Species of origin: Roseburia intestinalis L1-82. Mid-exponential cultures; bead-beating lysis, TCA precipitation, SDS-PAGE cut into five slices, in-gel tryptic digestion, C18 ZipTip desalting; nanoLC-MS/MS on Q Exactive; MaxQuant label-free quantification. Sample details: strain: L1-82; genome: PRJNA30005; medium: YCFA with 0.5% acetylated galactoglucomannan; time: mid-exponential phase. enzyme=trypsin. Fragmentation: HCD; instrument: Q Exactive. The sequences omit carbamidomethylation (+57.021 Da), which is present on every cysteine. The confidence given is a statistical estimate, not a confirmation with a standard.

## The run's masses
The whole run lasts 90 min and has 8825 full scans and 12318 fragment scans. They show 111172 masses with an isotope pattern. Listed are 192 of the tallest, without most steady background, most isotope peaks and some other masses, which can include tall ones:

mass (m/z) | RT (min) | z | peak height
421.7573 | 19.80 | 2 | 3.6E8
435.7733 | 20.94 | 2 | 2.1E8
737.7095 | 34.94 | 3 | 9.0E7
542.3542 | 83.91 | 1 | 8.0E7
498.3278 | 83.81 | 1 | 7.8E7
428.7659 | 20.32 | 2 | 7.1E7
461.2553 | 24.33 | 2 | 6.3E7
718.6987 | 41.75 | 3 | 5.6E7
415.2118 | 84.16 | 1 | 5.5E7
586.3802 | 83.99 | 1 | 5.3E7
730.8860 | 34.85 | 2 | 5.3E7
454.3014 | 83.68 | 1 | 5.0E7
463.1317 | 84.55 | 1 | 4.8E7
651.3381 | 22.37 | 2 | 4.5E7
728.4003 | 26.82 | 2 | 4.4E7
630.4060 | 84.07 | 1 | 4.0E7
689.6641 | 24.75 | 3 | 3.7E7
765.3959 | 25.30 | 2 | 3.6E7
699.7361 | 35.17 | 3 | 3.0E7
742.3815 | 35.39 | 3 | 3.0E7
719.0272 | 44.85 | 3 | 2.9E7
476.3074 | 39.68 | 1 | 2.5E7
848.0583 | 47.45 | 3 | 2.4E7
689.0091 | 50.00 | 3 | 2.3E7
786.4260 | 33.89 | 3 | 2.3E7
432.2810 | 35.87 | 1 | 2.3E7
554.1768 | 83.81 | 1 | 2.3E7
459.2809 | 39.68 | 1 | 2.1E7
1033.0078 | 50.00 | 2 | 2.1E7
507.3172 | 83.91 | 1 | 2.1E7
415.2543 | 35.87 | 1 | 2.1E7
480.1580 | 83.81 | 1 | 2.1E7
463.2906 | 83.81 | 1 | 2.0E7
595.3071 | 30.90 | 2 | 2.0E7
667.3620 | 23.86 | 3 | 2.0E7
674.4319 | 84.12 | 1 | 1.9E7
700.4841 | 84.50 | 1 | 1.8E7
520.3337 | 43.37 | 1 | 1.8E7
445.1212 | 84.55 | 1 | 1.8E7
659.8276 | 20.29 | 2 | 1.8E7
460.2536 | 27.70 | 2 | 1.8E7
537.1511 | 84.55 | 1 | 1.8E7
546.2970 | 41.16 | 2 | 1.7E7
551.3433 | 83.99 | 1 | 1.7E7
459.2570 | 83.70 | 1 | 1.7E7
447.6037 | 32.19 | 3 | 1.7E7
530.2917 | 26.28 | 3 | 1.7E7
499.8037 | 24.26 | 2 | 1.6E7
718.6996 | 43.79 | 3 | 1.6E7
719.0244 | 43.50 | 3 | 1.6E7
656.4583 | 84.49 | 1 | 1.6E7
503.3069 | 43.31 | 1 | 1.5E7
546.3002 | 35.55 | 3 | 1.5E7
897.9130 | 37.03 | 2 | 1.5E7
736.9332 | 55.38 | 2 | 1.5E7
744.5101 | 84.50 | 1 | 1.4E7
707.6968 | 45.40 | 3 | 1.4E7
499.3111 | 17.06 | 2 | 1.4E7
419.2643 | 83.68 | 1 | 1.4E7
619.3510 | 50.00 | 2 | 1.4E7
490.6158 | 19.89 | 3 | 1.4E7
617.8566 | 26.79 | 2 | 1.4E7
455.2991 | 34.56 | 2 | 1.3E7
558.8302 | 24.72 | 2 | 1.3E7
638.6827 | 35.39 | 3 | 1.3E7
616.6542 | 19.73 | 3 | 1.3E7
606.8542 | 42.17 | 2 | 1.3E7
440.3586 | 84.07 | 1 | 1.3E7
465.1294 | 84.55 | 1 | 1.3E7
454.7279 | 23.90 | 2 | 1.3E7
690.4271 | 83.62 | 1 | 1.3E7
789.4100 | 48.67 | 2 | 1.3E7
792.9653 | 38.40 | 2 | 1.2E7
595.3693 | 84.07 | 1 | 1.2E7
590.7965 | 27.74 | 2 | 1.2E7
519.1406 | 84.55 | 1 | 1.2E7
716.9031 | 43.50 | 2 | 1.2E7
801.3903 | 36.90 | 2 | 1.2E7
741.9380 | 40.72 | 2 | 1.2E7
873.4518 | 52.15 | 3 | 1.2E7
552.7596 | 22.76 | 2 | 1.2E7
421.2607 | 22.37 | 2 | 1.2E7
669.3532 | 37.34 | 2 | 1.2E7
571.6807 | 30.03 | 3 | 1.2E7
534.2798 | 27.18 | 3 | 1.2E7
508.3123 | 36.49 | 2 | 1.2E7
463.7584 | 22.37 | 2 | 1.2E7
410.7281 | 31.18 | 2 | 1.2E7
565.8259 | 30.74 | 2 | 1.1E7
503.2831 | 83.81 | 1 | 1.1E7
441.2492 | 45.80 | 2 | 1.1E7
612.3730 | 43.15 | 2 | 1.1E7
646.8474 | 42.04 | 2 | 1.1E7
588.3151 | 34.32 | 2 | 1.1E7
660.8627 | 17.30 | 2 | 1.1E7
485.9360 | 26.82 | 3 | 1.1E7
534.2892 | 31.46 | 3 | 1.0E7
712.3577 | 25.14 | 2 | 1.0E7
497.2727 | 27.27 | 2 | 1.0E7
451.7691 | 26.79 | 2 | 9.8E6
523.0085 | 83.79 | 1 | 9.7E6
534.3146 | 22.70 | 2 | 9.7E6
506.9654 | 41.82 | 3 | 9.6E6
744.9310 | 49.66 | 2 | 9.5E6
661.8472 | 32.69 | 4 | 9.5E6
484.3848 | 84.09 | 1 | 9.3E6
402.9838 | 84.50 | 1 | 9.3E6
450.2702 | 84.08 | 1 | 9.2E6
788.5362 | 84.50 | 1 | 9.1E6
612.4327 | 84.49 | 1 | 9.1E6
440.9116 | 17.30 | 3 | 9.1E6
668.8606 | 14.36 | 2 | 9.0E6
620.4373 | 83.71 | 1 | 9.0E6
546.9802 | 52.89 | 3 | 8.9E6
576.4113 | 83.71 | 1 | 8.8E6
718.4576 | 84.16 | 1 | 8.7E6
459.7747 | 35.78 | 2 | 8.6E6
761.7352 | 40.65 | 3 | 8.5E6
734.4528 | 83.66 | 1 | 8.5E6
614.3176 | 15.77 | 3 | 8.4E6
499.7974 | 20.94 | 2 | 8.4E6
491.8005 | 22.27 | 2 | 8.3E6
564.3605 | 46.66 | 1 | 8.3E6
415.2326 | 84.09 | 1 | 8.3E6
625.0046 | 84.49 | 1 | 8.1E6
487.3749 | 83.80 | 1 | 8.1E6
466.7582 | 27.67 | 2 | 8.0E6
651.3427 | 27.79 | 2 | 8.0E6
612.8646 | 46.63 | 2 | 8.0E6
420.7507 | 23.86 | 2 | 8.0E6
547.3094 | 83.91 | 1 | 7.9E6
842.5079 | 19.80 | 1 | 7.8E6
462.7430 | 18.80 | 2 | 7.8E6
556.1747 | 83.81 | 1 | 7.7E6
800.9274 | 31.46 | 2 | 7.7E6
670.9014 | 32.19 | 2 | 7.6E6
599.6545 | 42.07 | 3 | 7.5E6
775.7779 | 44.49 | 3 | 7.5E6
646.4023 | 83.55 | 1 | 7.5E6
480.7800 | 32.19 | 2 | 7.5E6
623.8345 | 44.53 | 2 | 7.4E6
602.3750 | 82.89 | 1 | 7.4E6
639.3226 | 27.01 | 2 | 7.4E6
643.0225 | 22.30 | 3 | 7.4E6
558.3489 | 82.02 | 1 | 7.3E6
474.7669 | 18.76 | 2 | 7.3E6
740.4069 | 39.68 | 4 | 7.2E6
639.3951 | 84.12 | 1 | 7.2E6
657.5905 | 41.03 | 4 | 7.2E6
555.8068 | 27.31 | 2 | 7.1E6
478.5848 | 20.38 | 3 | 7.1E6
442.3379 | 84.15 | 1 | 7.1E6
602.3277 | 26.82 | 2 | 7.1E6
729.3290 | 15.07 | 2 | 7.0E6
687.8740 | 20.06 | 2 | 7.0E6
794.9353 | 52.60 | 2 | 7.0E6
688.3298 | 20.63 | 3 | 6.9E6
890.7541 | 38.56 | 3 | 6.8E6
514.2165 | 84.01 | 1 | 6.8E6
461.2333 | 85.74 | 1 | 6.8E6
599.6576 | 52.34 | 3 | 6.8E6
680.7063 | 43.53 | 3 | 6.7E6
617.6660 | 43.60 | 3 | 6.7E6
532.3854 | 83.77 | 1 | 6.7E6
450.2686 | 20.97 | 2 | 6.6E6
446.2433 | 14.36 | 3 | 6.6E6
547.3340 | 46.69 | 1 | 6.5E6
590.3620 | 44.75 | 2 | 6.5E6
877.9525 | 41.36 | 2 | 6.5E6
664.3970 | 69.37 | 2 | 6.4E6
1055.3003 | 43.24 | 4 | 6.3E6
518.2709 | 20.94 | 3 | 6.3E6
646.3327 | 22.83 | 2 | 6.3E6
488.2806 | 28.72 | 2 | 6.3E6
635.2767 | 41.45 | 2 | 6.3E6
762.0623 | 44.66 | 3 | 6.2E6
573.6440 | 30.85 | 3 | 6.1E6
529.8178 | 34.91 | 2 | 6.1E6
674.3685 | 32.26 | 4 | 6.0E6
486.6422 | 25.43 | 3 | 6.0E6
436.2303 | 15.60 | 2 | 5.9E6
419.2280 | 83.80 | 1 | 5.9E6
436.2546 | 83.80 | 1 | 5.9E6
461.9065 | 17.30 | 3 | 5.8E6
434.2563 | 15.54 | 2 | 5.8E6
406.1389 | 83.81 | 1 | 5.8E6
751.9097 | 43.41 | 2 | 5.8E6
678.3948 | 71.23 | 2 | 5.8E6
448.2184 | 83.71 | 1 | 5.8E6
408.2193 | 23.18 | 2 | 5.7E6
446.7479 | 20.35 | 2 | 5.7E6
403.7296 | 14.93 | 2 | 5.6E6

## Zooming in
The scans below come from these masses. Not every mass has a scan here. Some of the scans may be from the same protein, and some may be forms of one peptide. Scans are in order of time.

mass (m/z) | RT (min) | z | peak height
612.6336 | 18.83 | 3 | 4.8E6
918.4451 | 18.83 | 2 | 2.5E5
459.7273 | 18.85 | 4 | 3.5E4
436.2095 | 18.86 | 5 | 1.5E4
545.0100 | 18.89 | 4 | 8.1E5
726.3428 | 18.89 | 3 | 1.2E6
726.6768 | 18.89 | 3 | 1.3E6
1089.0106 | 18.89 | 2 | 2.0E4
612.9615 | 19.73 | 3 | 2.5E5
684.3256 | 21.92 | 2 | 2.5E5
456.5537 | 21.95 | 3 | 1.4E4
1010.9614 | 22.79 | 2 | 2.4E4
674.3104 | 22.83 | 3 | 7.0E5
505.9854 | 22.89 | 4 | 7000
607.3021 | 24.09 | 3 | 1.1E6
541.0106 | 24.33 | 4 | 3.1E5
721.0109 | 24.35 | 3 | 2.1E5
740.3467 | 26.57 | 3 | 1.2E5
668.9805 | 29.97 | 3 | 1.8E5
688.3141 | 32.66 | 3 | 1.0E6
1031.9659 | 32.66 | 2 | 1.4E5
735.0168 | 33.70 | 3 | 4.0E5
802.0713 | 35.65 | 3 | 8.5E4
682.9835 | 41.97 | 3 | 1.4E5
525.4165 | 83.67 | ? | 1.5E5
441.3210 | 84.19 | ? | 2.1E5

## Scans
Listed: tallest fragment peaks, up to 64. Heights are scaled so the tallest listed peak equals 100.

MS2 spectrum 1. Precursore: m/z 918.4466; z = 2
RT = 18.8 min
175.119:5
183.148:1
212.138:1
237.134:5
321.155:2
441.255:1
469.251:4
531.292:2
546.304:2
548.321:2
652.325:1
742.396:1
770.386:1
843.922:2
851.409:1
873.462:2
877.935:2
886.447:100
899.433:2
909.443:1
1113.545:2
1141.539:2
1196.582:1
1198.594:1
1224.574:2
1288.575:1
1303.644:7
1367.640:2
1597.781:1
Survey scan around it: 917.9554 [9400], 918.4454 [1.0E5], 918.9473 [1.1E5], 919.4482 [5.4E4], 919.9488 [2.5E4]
Matched peaks:
175.119,y1 +R
548.321,y4 +PLY
1367.640,y12
469.251,b5
770.386,b8 +PGF
899.433,b9 +E
1141.539,b12 +GGQ
1288.575,b13 +M(ox)
321.155,y2-NH3
531.292,y4-NH3
873.462,y8-CH4SO
1303.644,y12-CH4SO
1224.574,b13-CH4SO
1597.781,b16-CH4SO
441.255,a5
742.396,a8
1113.545,a12
886.447,p-CH4SO^2
909.443,p-H2O^2
Match: SGAPRPGFEGGQM(ox)PLYR
Confidence: fairly confident, 90%
Alternative assignments: n/a
Source protein: Large ribosomal subunit protein uL15 (rplO, C7GCY5)

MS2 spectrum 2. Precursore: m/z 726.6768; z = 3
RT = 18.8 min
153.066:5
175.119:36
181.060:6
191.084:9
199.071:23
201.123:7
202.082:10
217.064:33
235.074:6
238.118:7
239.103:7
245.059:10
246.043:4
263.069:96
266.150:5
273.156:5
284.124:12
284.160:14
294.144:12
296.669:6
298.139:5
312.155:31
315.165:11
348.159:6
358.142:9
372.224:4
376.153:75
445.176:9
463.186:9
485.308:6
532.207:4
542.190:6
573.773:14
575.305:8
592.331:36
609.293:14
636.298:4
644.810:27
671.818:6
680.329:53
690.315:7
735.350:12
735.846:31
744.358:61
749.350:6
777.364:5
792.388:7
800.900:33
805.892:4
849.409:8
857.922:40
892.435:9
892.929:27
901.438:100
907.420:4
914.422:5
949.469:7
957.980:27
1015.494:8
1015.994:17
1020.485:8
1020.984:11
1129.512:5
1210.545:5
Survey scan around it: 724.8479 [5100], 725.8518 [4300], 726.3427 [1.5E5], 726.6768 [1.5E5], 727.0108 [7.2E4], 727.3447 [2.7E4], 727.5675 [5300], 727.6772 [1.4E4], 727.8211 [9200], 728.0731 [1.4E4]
Matched peaks:
175.119,y1 +R
592.331,y4 +NFR
296.669,y4^2
573.773,y10^2
609.293,y11^2 +A
644.810,y12^2 +A
680.329,y13^2 +A
744.358,y14^2 +Q
800.900,y15^2 +L
857.922,y16^2 +N
901.438,y17^2 +S
957.980,y18^2 +L
1015.494,y19^2 +D
263.069,b2 +M(ox)D
376.153,b3 +L
463.186,b4 +S
690.315,b6 +NL
575.305,y4-NH3
777.364,y6-NH3
914.422,y7-NH3
1129.512,y10-NH3
636.298,y12-NH3^2
671.818,y13-NH3^2
735.350,y14-H2O^2
792.388,y15-NH3^2
849.409,y16-NH3^2
892.435,y17-H2O^2
892.929,y17-NH3^2
949.469,y18-NH3^2
199.071,b2-CH4SO
245.059,b2-H2O
312.155,b3-CH4SO
358.142,b3-H2O
445.176,b4-H2O
235.074,a2
348.159,a3
201.123,int. LS
202.082,int. SN
315.165,int. LSN
735.846,y14-H2O^2 M+1
1015.994,y19^2 M+1
Match: M(ox)DLSNLQAAAGSAHSDNFRR picked at isotope +1
Confidence: confident, 99%
Alternative assignments: n/a
Source protein: Large ribosomal subunit protein uL15 (rplO, C7GCY5)

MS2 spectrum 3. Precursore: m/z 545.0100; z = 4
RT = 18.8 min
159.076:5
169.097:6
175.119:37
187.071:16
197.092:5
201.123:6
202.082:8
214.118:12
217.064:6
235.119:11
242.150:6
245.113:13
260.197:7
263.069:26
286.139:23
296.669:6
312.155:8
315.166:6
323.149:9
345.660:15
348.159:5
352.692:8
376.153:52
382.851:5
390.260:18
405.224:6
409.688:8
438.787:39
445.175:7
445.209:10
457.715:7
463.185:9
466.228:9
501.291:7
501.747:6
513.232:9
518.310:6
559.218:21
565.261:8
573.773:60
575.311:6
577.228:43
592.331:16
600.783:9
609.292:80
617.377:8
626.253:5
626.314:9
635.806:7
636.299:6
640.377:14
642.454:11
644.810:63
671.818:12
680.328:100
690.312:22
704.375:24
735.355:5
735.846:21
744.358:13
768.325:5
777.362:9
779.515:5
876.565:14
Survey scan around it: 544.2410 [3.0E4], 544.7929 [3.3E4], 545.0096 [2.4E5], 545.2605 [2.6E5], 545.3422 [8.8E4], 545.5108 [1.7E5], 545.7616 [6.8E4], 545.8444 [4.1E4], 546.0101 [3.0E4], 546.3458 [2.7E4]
Matched peaks:
175.119,y1 +R
592.331,y4 +NFR
296.669,y4^2
466.228,y7^2 +HSD
501.747,y8^2 +A
573.773,y10^2 +GS
382.851,y10^3
609.292,y11^2 +A
644.810,y12^2 +A
680.328,y13^2 +A
744.358,y14^2 +Q
263.069,b2 +M(ox)D
376.153,b3 +L
463.185,b4 +S
577.228,b5 +N
690.312,b6 +L
777.362,y6-NH3
457.715,y7-NH3^2
565.261,y10-NH3^2
600.783,y11-NH3^2
635.806,y12-H2O^2
636.299,y12-NH3^2
671.818,y13-NH3^2
735.355,y14-H2O^2
312.155,b3-CH4SO
445.175,b4-H2O
513.232,b5-CH4SO
559.218,b5-H2O
626.314,b6-CH4SO
348.159,a3
159.076,int. SA
201.123,int. LS
202.082,int. SN
214.118,int. AAA
242.150,int. LQ
315.166,int. LSN
Match: M(ox)DLSNLQAAAGSAHSDNFRR
Confidence: confident, 99%
Alternative assignments: n/a
Source protein: Large ribosomal subunit protein uL15 (rplO, C7GCY5)

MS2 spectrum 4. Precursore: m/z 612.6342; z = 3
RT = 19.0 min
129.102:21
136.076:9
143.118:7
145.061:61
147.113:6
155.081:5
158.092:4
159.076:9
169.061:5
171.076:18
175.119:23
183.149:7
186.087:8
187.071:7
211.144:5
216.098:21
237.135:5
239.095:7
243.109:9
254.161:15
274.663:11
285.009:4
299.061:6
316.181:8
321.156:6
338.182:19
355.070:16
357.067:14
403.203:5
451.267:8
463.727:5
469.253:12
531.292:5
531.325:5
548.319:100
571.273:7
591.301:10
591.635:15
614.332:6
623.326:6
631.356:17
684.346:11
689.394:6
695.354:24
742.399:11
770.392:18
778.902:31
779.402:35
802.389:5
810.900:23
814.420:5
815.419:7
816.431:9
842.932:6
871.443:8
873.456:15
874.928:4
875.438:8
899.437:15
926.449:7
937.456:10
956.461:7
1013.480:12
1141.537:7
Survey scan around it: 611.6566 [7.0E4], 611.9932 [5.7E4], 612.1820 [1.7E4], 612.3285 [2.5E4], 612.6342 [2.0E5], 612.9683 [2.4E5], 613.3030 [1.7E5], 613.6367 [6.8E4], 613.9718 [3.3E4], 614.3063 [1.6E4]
Same neutral mass as scan 1, at another charge and at about the same time. Shared peaks include that scan's b5, b8, b9, b12, y1 and y4.
Matched peaks:
175.119,y1 +R
338.182,y2 +Y
451.267,y3 +L
548.319,y4 +P
274.663,y4^2
695.354,y5 +M(ox)
937.456,y8 +GGQ
810.900,y14^2
874.928,y16^2 +GA
145.061,b2 +SG
216.098,b3 +A
469.253,b5 +PR
623.326,b7 +PG
770.392,b8 +F
899.437,b9 +E
956.461,b10 +G
1013.480,b11 +G
1141.537,b12 +Q
571.273,b12^2
158.092,y1-NH3
321.156,y2-NH3
531.292,y4-NH3
631.356,y5-CH4SO
816.431,y7-CH4SO
873.456,y8-CH4SO
778.902,y14-CH4SO^2
802.389,y14-NH3^2
842.932,y16-CH4SO^2
742.399,a8
871.443,a9
591.301,p-CH4SO^3
155.081,int. PG
159.076,int. EG-CO
169.061,int. EG-H2O
183.149,int. PL-CO
186.087,int. GQ
187.071,int. EG
211.144,int. PL
243.109,int. GGQ
254.161,int. PR
684.346,int. PRPGFE
136.076,immonium Y
591.635,p-CH4SO^3 M+1
779.402,y14-CH4SO^2 M+1
Match: SGAPRPGFEGGQM(ox)PLYR
Confidence: confident, 99%
Alternative assignments: n/a
Source protein: Large ribosomal subunit protein uL15 (rplO, C7GCY5)

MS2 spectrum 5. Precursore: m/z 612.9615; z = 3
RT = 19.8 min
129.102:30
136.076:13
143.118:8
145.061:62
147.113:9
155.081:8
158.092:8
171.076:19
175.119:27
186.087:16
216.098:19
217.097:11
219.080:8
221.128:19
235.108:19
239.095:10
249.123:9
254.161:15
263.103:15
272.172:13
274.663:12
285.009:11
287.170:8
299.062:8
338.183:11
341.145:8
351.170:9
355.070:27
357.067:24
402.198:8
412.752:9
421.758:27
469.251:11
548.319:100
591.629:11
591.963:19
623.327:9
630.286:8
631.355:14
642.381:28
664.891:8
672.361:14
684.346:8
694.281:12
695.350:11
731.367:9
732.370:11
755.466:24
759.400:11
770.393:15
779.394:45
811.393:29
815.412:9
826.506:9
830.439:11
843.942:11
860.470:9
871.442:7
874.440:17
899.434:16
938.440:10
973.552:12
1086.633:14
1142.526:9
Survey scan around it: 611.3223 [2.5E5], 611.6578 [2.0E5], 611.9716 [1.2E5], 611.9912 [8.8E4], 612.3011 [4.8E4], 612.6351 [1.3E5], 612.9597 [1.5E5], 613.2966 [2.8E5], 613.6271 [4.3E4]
Compared with scan 4, this peptide measures about 0.98 Da heavier. Shared peaks include scan 4's b7, b8, b9, y1, y2, y4, y4^2 and y5. Shifted by that mass, divided by the ion's charge: scan 4's b12 to 1142.526, y8 to 938.440, y14^2 to 811.393.
Matched peaks:
175.119,y1 +R
338.183,y2 +Y
548.319,y4 +PL
274.663,y4^2
695.350,y5 +M(ox)
938.440,y8 +GGQ(deam)
811.393,y14^2
145.061,b2 +SG
216.098,b3 +A
469.251,b5 +PR
623.327,b7 +PG
770.393,b8 +F
899.434,b9 +E
1142.526,b12 +GGQ(deam)
158.092,y1-NH3
631.355,y5-CH4SO
874.440,y8-CH4SO
779.394,y14-CH4SO^2
871.442,a9
591.629,p-CH4SO^3
684.346,int. PRPGFE
136.076,immonium Y
591.963,p-CH4SO^3 M+1
Match: SGAPRPGFEGGQ(deam)M(ox)PLYR
Confidence: fairly confident, 95%
Alternative assignments: n/a
Source protein: Large ribosomal subunit protein uL15 (rplO, C7GCY5)

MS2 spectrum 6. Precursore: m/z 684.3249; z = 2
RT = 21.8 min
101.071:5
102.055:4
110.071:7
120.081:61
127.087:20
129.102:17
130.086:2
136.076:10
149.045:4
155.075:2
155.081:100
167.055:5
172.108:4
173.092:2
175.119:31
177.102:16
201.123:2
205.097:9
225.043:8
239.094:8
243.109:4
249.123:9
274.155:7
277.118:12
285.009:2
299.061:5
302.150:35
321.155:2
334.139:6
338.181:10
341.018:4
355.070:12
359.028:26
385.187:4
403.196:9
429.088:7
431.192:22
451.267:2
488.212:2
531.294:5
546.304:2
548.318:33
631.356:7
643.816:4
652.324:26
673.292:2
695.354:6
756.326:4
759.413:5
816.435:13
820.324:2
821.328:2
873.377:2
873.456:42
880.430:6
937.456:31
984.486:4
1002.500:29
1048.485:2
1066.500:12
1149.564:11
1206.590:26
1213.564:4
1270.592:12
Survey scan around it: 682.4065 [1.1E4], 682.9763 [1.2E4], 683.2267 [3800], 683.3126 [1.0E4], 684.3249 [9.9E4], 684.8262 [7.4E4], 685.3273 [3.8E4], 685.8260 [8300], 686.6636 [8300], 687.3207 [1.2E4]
Compared with scan 1, the neutral mass is about 468.24 Da lighter. Recurring here: scan 1's y1 and y4. Moved by the same mass: that scan's b8 to 302.150 (b3 here), b9 to 431.192 (b4 here), b12 to 673.292 (b7 here), b13 to 820.324 (b8 here).
Matched peaks:
175.119,y1 +R
338.181,y2 +Y
451.267,y3 +L
548.318,y4 +P
695.354,y5 +M(ox)
880.430,y7 +GQ
937.456,y8 +G
1066.500,y9 +E
1213.564,y10 +F
1270.592,y11 +G
155.081,b2 +PG
302.150,b3 +F
431.192,b4 +E
488.212,b5 +G
673.292,b7 +GQ
820.324,b8 +M(ox)
321.155,y2-NH3
531.294,y4-NH3
631.356,y5-CH4SO
759.413,y6-CH4SO
816.435,y7-CH4SO
873.456,y8-CH4SO
1002.500,y9-CH4SO
1048.485,y9-H2O
1149.564,y10-CH4SO
1206.590,y11-CH4SO
756.326,b8-CH4SO
127.087,a2
274.155,a3
403.196,a4
652.324,p-CH4SO^2
177.102,int. GF-CO
205.097,int. GF
243.109,int. GGQ
249.123,int. FE-CO
277.118,int. FE
334.139,int. GFE
101.071,immonium Q
102.055,immonium E
120.081,immonium F
136.076,immonium Y
821.328,b8 M+1
Match: PGFEGGQM(ox)PLYR
Confidence: confident, 99%
Alternative assignments: n/a
Source protein: Large ribosomal subunit protein uL15 (rplO, C7GCY5)

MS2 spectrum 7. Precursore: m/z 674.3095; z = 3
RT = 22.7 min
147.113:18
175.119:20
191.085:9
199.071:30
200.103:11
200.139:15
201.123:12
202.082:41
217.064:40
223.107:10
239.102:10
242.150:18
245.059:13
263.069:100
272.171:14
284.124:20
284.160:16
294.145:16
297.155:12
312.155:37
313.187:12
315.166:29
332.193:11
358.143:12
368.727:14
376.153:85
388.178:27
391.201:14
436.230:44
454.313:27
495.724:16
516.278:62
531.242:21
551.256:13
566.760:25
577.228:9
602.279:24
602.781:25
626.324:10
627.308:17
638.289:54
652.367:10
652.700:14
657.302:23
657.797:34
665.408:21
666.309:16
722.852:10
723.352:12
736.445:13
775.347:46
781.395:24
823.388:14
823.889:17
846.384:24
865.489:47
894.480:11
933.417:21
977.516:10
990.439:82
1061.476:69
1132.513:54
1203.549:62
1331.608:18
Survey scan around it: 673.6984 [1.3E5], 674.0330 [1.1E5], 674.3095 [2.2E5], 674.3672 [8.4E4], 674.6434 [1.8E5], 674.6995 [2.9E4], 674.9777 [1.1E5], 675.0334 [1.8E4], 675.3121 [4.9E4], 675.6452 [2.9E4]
Against scan 3, the neutral mass is about 156.10 Da lighter. The peaks in common include that scan's b2, b3, b5 and y1. Moved by the same mass, divided by the ion's charge: scan 3's y4 to 436.230 (y3 here), y7^2 to 388.178 (y6^2 here), y10^2 to 495.724 (y9^2 here), y11^2 to 531.242 (y10^2 here), y12^2 to 566.760 (y11^2 here).
Matched peaks:
175.119,y1 +R
436.230,y3 +NF
551.256,y4 +D
638.289,y5 +S
775.347,y6 +H
388.178,y6^2
846.384,y7 +A
933.417,y8 +S
990.439,y9 +G
495.724,y9^2
1061.476,y10 +A
531.242,y10^2
1132.513,y11 +A
566.760,y11^2
1203.549,y12 +A
602.279,y12^2
1331.608,y13 +Q
666.309,y13^2
722.852,y14^2 +L
823.388,y16^2 +SN
263.069,b2 +M(ox)D
376.153,b3 +L
577.228,b5 +SN
657.302,y13-H2O^2
657.797,y13-NH3^2
199.071,b2-CH4SO
245.059,b2-H2O
312.155,b3-CH4SO
358.143,b3-H2O
200.103,int. QA
201.123,int. LS
202.082,int. SN
242.150,int. LQ
297.155,int. LSN-H2O
313.187,int. LQA
315.166,int. LSN
602.781,y12^2 M+1
723.352,y14^2 M+1
823.889,y16^2 M+1
Match: M(ox)DLSNLQAAAGSAHSDNFR
Confidence: confident, 99%
Alternative assignments: n/a
Source protein: Large ribosomal subunit protein uL15 (rplO, C7GCY5)
Probably mixed in: RLALPNAEIM(ox)IHQPSGGAK (3+), giving y1 147.113, y4 332.193, b4 454.313, y6 516.278, b6 665.408, b7 736.445, y8 781.395, b8 865.489, y9 894.480

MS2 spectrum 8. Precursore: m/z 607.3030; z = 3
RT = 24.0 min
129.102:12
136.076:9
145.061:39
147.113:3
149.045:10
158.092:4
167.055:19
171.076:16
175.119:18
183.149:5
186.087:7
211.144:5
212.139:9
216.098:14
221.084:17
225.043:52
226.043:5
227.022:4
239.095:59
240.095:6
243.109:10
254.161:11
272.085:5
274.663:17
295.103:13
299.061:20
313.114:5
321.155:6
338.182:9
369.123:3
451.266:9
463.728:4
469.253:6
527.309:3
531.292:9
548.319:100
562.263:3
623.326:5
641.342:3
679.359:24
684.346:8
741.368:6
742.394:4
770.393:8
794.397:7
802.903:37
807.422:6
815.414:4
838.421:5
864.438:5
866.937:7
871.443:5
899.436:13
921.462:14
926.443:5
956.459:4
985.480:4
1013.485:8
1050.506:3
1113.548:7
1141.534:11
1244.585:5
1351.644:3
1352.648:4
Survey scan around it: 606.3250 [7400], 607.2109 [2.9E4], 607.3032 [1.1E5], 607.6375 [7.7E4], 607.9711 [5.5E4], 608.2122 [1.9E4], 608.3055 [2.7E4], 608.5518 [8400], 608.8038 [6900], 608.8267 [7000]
Compared with scan 1, the neutral mass is about 15.99 Da lighter. Recurring here: that scan's b5, b8, b9, b12, y1 and y4. Shifted by that mass: that scan's y12 to 1351.644.
Matched peaks:
175.119,y1 +R
338.182,y2 +Y
451.266,y3 +L
548.319,y4 +P
274.663,y4^2
679.359,y5 +M
807.422,y6 +Q
864.438,y7 +G
921.462,y8 +G
1050.506,y9 +E
1351.644,y12 +PGF
802.903,y14^2 +PR
838.421,y15^2 +A
866.937,y16^2 +G
145.061,b2 +SG
216.098,b3 +A
469.253,b5 +PR
623.326,b7 +PG
770.393,b8 +F
899.436,b9 +E
956.459,b10 +G
1013.485,b11 +G
1141.534,b12 +Q
158.092,y1-NH3
321.155,y2-NH3
531.292,y4-NH3
794.397,y14-NH3^2
562.263,b12-H2O^2
742.394,a8
871.443,a9
985.480,a11
1113.548,a12
183.149,int. PL-CO
186.087,int. GQ
211.144,int. PL
243.109,int. GGQ
254.161,int. PR
684.346,int. PRPGFE
136.076,immonium Y
1352.648,y12 M+1
Match: SGAPRPGFEGGQMPLYR
Confidence: confident, 99%
Alternative assignments: n/a
Source protein: Large ribosomal subunit protein uL15 (rplO, C7GCY5)

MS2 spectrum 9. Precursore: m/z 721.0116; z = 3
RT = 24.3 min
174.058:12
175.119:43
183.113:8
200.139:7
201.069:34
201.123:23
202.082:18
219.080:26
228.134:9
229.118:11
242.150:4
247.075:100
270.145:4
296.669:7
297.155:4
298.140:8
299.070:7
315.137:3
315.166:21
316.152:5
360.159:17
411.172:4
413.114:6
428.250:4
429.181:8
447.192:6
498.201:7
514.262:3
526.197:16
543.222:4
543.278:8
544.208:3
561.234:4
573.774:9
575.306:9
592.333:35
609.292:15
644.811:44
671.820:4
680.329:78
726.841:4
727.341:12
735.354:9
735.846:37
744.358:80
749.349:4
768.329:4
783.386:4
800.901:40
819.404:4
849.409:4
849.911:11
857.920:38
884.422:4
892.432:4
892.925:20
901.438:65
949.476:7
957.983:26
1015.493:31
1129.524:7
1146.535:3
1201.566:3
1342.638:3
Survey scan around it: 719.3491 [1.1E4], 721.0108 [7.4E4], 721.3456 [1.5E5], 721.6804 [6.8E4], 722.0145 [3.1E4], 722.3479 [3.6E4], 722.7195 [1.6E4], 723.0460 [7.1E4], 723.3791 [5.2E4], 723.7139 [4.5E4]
Against scan 3, this peptide measures about 16.00 Da lighter. Recurring here: scan 3's y1, y4, y4^2, y10^2, y11^2, y12^2, y13^2 and y14^2. Shifted by that mass: that scan's b2 to 247.075, b3 to 360.159, b4 to 447.192, b5 to 561.234.
Matched peaks:
175.119,y1 +R
592.333,y4 +NFR
296.669,y4^2
1146.535,y10
573.774,y10^2
609.292,y11^2 +A
644.811,y12^2 +A
680.329,y13^2 +A
744.358,y14^2 +Q
800.901,y15^2 +L
857.920,y16^2 +N
901.438,y17^2 +S
957.983,y18^2 +L
247.075,b2 +MD
360.159,b3 +L
447.192,b4 +S
561.234,b5 +N
1015.493,b10
575.306,y4-NH3
671.820,y13-NH3^2
735.354,y14-H2O^2
735.846,y14-NH3^2
849.409,y16-NH3^2
892.432,y17-H2O^2
892.925,y17-NH3^2
949.476,y18-NH3^2
429.181,b4-H2O
543.222,b5-H2O
544.208,b5-NH3
219.080,a2
183.113,int. LS-H2O
200.139,int. NL-CO
201.123,int. LS
202.082,int. SN
228.134,int. NL
229.118,int. DL
242.150,int. LQ
297.155,int. LSN-H2O
298.140,int. DLS-H2O
315.166,int. LSN
316.152,int. DLS
428.250,int. LSNL
Match: MDLSNLQAAAGSAHSDNFRR
Confidence: confident, 99%
Alternative assignments: n/a
Source protein: Large ribosomal subunit protein uL15 (rplO, C7GCY5)

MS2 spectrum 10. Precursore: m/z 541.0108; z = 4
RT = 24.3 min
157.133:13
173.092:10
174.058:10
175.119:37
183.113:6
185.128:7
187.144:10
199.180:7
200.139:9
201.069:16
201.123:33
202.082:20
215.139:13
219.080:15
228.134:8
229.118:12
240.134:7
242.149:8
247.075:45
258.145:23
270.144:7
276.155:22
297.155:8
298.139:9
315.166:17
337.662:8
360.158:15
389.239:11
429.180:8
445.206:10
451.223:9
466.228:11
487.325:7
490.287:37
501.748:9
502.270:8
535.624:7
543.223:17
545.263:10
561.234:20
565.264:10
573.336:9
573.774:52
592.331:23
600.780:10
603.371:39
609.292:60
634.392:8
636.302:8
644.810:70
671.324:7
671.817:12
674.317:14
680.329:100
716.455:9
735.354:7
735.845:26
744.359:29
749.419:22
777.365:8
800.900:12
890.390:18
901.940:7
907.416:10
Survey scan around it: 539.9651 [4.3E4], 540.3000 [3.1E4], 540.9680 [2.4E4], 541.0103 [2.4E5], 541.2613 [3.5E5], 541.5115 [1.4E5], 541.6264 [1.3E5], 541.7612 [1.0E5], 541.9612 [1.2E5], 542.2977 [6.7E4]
Same neutral mass as scan 9, at another charge and at about the same time. Shared peaks include scan 9's y1, y4, y10^2, y11^2, y12^2, y13^2, y14^2 and y15^2.
Matched peaks:
175.119,y1 +R
592.331,y4 +NFR
466.228,y7^2 +HSD
501.748,y8^2 +A
545.263,y9^2 +S
573.774,y10^2 +G
609.292,y11^2 +A
644.810,y12^2 +A
680.329,y13^2 +A
744.359,y14^2 +Q
800.900,y15^2 +L
451.223,y17^4 +SN
247.075,b2 +MD
360.158,b3 +L
561.234,b5 +SN
674.317,b6 +L
777.365,y6-NH3
565.264,y10-NH3^2
600.780,y11-NH3^2
636.302,y12-NH3^2
671.324,y13-H2O^2
671.817,y13-NH3^2
735.354,y14-H2O^2
735.845,y14-NH3^2
429.180,b4-H2O
543.223,b5-H2O
219.080,a2
183.113,int. LS-H2O
200.139,int. NL-CO
201.123,int. LS
202.082,int. SN
228.134,int. NL
229.118,int. DL
242.149,int. LQ
297.155,int. LSN-H2O
315.166,int. LSN
Match: MDLSNLQAAAGSAHSDNFRR
Confidence: confident, 99%
Alternative assignments: n/a
Source protein: Large ribosomal subunit protein uL15 (rplO, C7GCY5)
Probably mixed in: QYKVSEGDIITIEK (3+), giving y2 276.155, y3 389.239, y4 490.287, y5 603.371, y6 716.455, b8 907.416

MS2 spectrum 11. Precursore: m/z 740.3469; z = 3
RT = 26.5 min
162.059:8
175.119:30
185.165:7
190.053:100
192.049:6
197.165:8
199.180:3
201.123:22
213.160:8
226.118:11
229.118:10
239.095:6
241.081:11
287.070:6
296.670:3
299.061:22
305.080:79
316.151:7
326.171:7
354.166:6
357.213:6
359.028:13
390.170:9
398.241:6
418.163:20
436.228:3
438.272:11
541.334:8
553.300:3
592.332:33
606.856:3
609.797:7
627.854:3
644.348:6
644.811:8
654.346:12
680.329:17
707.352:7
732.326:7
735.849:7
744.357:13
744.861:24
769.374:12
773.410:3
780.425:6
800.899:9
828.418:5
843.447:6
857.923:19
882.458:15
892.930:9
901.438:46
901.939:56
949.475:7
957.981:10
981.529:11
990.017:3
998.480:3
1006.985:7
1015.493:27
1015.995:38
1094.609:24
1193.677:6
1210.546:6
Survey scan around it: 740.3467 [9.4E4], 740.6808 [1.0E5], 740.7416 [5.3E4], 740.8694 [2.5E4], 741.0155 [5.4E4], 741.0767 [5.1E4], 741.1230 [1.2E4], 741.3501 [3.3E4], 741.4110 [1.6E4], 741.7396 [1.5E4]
Relative to scan 3, this peptide measures about 42.01 Da heavier. Shared peaks include that scan's y1, y4, y4^2, y12^2, y13^2 and y14^2. Moved by the same mass: scan 3's b2 to 305.080, b3 to 418.163, b6 to 732.326.
Matched peaks:
175.119,y1 +R
592.332,y4 +NFR
296.670,y4^2
707.352,y5 +D
644.811,y12^2
680.329,y13^2 +A
744.357,y14^2 +Q
800.899,y15^2 +L
857.923,y16^2 +N
901.438,y17^2 +S
957.981,y18^2 +L
1015.493,y19^2 +D
190.053,b1 +(ac)-M(ox)
305.080,b2 +D
418.163,b3 +L
732.326,b6 +SNL
735.849,y14-NH3^2
892.930,y17-NH3^2
949.475,y18-NH3^2
1006.985,y19-NH3^2
241.081,b2-CH4SO
287.070,b2-H2O
354.166,b3-CH4SO
162.059,a1
390.170,a3
201.123,int. LS
229.118,int. DL
316.151,int. DLS
901.939,y17^2 M+1
1015.995,y19^2 M+1
Match: (ac)-M(ox)DLSNLQAAAGSAHSDNFRR
Confidence: confident, 99%
Alternative assignments: n/a
Source protein: Large ribosomal subunit protein uL15 (rplO, C7GCY5)

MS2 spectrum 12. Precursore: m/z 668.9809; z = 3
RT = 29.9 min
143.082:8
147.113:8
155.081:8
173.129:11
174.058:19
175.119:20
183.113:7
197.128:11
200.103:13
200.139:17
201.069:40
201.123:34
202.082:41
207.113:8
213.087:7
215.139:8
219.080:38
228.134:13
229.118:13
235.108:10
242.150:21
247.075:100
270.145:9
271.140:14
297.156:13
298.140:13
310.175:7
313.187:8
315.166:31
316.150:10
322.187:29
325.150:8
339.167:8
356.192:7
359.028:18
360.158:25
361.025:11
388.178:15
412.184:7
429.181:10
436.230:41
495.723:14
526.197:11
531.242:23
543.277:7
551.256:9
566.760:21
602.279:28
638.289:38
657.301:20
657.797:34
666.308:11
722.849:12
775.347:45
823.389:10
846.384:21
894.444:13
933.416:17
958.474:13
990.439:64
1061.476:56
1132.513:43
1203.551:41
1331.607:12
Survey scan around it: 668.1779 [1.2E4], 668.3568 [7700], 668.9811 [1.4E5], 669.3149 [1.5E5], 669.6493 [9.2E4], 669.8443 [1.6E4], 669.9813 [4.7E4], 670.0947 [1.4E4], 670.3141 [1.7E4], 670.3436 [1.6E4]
Against scan 7, the neutral mass is about 15.99 Da lighter. Shared peaks include scan 7's y11, y11^2, y12, y12^2, y13, y13^2, y14^2 and y16^2. Shifted by that mass: scan 7's b3 to 360.158.
Matched peaks:
175.119,y1 +R
322.187,y2 +F
436.230,y3 +N
551.256,y4 +D
638.289,y5 +S
775.347,y6 +H
388.178,y6^2
846.384,y7 +A
933.416,y8 +S
990.439,y9 +G
495.723,y9^2
1061.476,y10 +A
531.242,y10^2
1132.513,y11 +A
566.760,y11^2
1203.551,y12 +A
602.279,y12^2
1331.607,y13 +Q
666.308,y13^2
722.849,y14^2 +L
823.389,y16^2 +SN
247.075,b2 +MD
360.158,b3 +L
657.797,y13-NH3^2
429.181,b4-H2O
219.080,a2
143.082,int. AA
173.129,int. LS-CO
183.113,int. LS-H2O
200.103,int. QA
200.139,int. NL-CO
201.123,int. LS
202.082,int. SN
228.134,int. NL
229.118,int. DL
242.150,int. LQ
271.140,int. QAA
297.156,int. LSN-H2O
298.140,int. DLS-H2O
313.187,int. LQA
315.166,int. LSN
316.150,int. DLS
356.192,int. NLQ
Match: MDLSNLQAAAGSAHSDNFR
Confidence: confident, 99%
Alternative assignments: n/a
Source protein: Large ribosomal subunit protein uL15 (rplO, C7GCY5)

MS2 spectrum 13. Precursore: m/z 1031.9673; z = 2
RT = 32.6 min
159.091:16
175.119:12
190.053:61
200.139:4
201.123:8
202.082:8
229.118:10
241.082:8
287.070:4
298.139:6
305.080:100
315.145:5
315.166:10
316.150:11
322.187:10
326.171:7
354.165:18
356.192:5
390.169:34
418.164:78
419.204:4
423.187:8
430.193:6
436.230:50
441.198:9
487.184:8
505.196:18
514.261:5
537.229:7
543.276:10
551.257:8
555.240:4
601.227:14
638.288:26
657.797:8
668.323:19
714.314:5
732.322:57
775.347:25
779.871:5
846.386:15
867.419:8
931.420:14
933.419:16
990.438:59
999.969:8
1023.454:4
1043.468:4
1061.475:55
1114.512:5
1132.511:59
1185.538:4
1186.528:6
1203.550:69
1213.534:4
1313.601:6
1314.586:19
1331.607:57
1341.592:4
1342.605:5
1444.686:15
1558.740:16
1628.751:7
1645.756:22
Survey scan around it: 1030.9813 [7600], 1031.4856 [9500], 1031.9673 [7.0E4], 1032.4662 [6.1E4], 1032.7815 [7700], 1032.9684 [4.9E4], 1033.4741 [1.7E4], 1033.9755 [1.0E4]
Against scan 7, the neutral mass is about 42.01 Da heavier. Shared peaks include that scan's y6, y7, y8, y9, y10, y11, y12 and y13. Shifted by that mass: scan 7's b2 to 305.080, b3 to 418.164.
Matched peaks:
175.119,y1 +R
322.187,y2 +F
436.230,y3 +N
551.257,y4 +D
638.288,y5 +S
775.347,y6 +H
846.386,y7 +A
933.419,y8 +S
990.438,y9 +G
1061.475,y10 +A
1132.511,y11 +A
1203.550,y12 +A
1331.607,y13 +Q
1444.686,y14 +L
1558.740,y15 +N
779.871,y15^2
1645.756,y16 +S
190.053,b1 +(ac)-M(ox)
305.080,b2 +D
418.164,b3 +L
505.196,b4 +S
732.322,b6 +NL
931.420,b8 +QA
419.204,y3-NH3
1043.468,y10-H2O
1114.512,y11-H2O
1185.538,y12-H2O
1186.528,y12-NH3
1313.601,y13-H2O
1314.586,y13-NH3
657.797,y13-NH3^2
1628.751,y16-NH3
241.082,b2-CH4SO
287.070,b2-H2O
354.165,b3-CH4SO
441.198,b4-CH4SO
487.184,b4-H2O
555.240,b5-CH4SO
601.227,b5-H2O
668.323,b6-CH4SO
714.314,b6-H2O
867.419,b8-CH4SO
390.169,a3
999.969,p-CH4SO^2
1023.454,p-NH3^2
201.123,int. LS
202.082,int. SN
229.118,int. DL
298.139,int. DLS-H2O
315.166,int. LSN
316.150,int. DLS
356.192,int. NLQ
430.193,int. DLSN
Match: (ac)-M(ox)DLSNLQAAAGSAHSDNFR
Confidence: confident, 99%
Alternative assignments: n/a
Source protein: Large ribosomal subunit protein uL15 (rplO, C7GCY5)

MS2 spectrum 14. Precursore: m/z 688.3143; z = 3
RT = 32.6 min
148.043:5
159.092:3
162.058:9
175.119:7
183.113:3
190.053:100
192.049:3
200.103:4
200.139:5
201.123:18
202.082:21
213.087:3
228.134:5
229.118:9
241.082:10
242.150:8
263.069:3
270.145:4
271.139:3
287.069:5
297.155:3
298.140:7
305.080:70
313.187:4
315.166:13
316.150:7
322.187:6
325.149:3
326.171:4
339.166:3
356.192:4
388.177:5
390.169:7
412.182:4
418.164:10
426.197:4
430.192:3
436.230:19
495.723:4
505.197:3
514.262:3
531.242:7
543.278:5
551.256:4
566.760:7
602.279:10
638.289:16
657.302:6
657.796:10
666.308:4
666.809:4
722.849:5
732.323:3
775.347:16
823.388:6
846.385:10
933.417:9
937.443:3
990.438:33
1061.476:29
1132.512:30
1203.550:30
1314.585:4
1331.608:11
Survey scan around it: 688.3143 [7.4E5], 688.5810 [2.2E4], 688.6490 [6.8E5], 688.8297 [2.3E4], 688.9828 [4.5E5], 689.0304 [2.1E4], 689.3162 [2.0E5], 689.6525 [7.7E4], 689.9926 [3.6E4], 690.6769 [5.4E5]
The same neutral mass as scan 13, in a different charge state and at about the same time. Recurring here: scan 13's y6, y7, y8, y9, y10, y11, y12 and y13.
Matched peaks:
175.119,y1 +R
322.187,y2 +F
436.230,y3 +N
551.256,y4 +D
638.289,y5 +S
775.347,y6 +H
388.177,y6^2
846.385,y7 +A
933.417,y8 +S
990.438,y9 +G
495.723,y9^2
1061.476,y10 +A
531.242,y10^2
1132.512,y11 +A
566.760,y11^2
1203.550,y12 +A
602.279,y12^2
1331.608,y13 +Q
666.308,y13^2
722.849,y14^2 +L
823.388,y16^2 +SN
937.443,y18^2 +DL
190.053,b1 +(ac)-M(ox)
305.080,b2 +D
418.164,b3 +L
505.197,b4 +S
732.323,b6 +NL
1314.585,y13-NH3
657.302,y13-H2O^2
657.796,y13-NH3^2
241.082,b2-CH4SO
287.069,b2-H2O
162.058,a1
390.169,a3
183.113,int. LS-H2O
200.103,int. QA
200.139,int. NL-CO
201.123,int. LS
202.082,int. SN
228.134,int. NL
229.118,int. DL
242.150,int. LQ
271.139,int. QAA
297.155,int. LSN-H2O
298.140,int. DLS-H2O
313.187,int. LQA
315.166,int. LSN
316.150,int. DLS
356.192,int. NLQ
430.192,int. DLSN
666.809,y13^2 M+1
Match: (ac)-M(ox)DLSNLQAAAGSAHSDNFR
Confidence: confident, 99%
Alternative assignments: n/a
Source protein: Large ribosomal subunit protein uL15 (rplO, C7GCY5)

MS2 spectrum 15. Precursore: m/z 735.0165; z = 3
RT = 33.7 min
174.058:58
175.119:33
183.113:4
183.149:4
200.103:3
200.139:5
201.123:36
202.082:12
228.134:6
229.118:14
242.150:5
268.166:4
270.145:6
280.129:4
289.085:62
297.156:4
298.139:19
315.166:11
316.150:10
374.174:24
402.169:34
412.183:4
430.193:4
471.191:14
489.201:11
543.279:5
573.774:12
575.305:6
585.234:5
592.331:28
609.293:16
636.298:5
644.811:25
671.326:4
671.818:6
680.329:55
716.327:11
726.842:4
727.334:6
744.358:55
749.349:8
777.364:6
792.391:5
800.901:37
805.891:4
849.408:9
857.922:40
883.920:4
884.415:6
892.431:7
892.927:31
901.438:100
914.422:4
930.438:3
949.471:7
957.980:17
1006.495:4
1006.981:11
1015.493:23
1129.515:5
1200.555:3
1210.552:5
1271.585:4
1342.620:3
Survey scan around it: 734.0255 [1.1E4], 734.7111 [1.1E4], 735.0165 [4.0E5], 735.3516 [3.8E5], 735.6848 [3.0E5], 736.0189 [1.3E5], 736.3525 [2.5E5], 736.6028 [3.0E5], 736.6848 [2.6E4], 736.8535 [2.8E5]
Against scan 11, this peptide measures about 15.99 Da lighter. The peaks in common include that scan's y12^2, y13^2, y14^2, y15^2, y16^2, y17^2, y18^2 and y19^2. Shifted by that mass: that scan's b1 to 174.058, b2 to 289.085, b3 to 402.169, b6 to 716.327.
Matched peaks:
175.119,y1 +R
592.331,y4 +NFR
573.774,y10^2
609.293,y11^2 +A
644.811,y12^2 +A
680.329,y13^2 +A
744.358,y14^2 +Q
800.901,y15^2 +L
857.922,y16^2 +N
901.438,y17^2 +S
957.980,y18^2 +L
1015.493,y19^2 +D
174.058,b1 +(ac)-M
289.085,b2 +D
402.169,b3 +L
489.201,b4 +S
716.327,b6 +NL
575.305,y4-NH3
777.364,y6-NH3
914.422,y7-NH3
1129.515,y10-NH3
1200.555,y11-NH3
1271.585,y12-NH3
636.298,y12-NH3^2
1342.620,y13-NH3
671.326,y13-H2O^2
671.818,y13-NH3^2
792.391,y15-NH3^2
849.408,y16-NH3^2
892.431,y17-H2O^2
892.927,y17-NH3^2
949.471,y18-NH3^2
1006.495,y19-H2O^2
1006.981,y19-NH3^2
471.191,b4-H2O
585.234,b5-H2O
374.174,a3
183.113,int. LS-H2O
200.103,int. QA
200.139,int. NL-CO
201.123,int. LS
202.082,int. SN
228.134,int. NL
229.118,int. DL
242.150,int. LQ
297.156,int. LSN-H2O
298.139,int. DLS-H2O
315.166,int. LSN
316.150,int. DLS
430.193,int. DLSN
Match: (ac)-MDLSNLQAAAGSAHSDNFRR
Confidence: confident, 99%
Alternative assignments: n/a
Source protein: Large ribosomal subunit protein uL15 (rplO, C7GCY5)

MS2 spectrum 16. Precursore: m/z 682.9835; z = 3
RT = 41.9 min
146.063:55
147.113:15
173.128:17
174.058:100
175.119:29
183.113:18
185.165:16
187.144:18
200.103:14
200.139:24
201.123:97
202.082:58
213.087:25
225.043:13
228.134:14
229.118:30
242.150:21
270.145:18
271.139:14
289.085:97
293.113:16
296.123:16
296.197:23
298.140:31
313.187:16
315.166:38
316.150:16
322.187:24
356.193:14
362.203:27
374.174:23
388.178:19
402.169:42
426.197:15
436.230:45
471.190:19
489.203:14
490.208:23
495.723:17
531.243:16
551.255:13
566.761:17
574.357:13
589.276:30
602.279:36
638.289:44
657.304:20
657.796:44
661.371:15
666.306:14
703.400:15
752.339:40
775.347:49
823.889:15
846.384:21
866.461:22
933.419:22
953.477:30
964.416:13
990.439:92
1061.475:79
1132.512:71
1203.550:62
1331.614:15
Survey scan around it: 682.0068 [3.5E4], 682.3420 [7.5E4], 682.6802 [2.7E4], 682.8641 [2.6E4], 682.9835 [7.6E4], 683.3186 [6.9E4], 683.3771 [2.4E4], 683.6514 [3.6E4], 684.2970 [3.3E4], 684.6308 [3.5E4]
Relative to scan 13, this peptide measures about 15.99 Da lighter. The peaks in common include scan 13's y6, y7, y8, y9, y10, y11, y12 and y13. Shifted by that mass: that scan's b1 to 174.058, b2 to 289.085, b3 to 402.169, b4 to 489.203.
Matched peaks:
175.119,y1 +R
322.187,y2 +F
436.230,y3 +N
551.255,y4 +D
638.289,y5 +S
775.347,y6 +H
388.178,y6^2
846.384,y7 +A
933.419,y8 +S
990.439,y9 +G
495.723,y9^2
1061.475,y10 +A
531.243,y10^2
1132.512,y11 +A
566.761,y11^2
1203.550,y12 +A
602.279,y12^2
1331.614,y13 +Q
666.306,y13^2
174.058,b1 +(ac)-M
289.085,b2 +D
402.169,b3 +L
489.203,b4 +S
657.304,y13-H2O^2
657.796,y13-NH3^2
471.190,b4-H2O
146.063,a1
374.174,a3
173.128,int. LS-CO
183.113,int. LS-H2O
200.103,int. QA
200.139,int. NL-CO
201.123,int. LS
202.082,int. SN
228.134,int. NL
229.118,int. DL
242.150,int. LQ
271.139,int. QAA
298.140,int. DLS-H2O
313.187,int. LQA
315.166,int. LSN
316.150,int. DLS
356.193,int. NLQ
Match: (ac)-MDLSNLQAAAGSAHSDNFR
Confidence: confident, 99%
Alternative assignments: n/a
Source protein: Large ribosomal subunit protein uL15 (rplO, C7GCY5)

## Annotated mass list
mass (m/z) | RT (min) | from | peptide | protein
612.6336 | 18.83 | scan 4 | SGAPRPGFEGGQM(ox)PLYR | rplO
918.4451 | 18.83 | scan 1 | SGAPRPGFEGGQM(ox)PLYR | rplO
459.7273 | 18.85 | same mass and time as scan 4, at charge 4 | SGAPRPGFEGGQM(ox)PLYR | rplO
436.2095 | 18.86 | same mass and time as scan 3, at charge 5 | M(ox)DLSNLQAAAGSAHSDNFRR | rplO
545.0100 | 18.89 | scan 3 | M(ox)DLSNLQAAAGSAHSDNFRR | rplO
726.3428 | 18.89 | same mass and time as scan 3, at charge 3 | M(ox)DLSNLQAAAGSAHSDNFRR | rplO
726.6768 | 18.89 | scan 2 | M(ox)DLSNLQAAAGSAHSDNFRR picked at isotope +1 | rplO
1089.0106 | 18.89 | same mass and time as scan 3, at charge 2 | M(ox)DLSNLQAAAGSAHSDNFRR | rplO
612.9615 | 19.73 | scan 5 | SGAPRPGFEGGQ(deam)M(ox)PLYR | rplO
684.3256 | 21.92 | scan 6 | PGFEGGQM(ox)PLYR | rplO
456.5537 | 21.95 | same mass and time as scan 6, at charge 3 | PGFEGGQM(ox)PLYR | rplO
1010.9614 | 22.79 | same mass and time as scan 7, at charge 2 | M(ox)DLSNLQAAAGSAHSDNFR | rplO
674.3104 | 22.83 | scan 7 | M(ox)DLSNLQAAAGSAHSDNFR | rplO
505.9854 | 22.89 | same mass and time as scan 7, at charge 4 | M(ox)DLSNLQAAAGSAHSDNFR | rplO
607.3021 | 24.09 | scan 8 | SGAPRPGFEGGQMPLYR | rplO
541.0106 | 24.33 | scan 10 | MDLSNLQAAAGSAHSDNFRR | rplO
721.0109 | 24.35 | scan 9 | MDLSNLQAAAGSAHSDNFRR | rplO
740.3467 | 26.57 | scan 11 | (ac)-M(ox)DLSNLQAAAGSAHSDNFRR | rplO
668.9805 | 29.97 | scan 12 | MDLSNLQAAAGSAHSDNFR | rplO
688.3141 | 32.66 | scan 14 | (ac)-M(ox)DLSNLQAAAGSAHSDNFR | rplO
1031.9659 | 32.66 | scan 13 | (ac)-M(ox)DLSNLQAAAGSAHSDNFR | rplO
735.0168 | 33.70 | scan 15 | (ac)-MDLSNLQAAAGSAHSDNFRR | rplO
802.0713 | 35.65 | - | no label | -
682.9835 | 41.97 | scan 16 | (ac)-MDLSNLQAAAGSAHSDNFR | rplO
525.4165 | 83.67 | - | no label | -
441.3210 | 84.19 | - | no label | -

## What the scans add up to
- Scans 1, 2, 3, 4, 5, 6, 7, 8, 9, 10, 11, 12, 13, 14, 15 and 16: 4 peptides of Large ribosomal subunit protein uL15 (rplO, C7GCY5). These scans cover residues 1-20 and 43-59 of its 146 residues.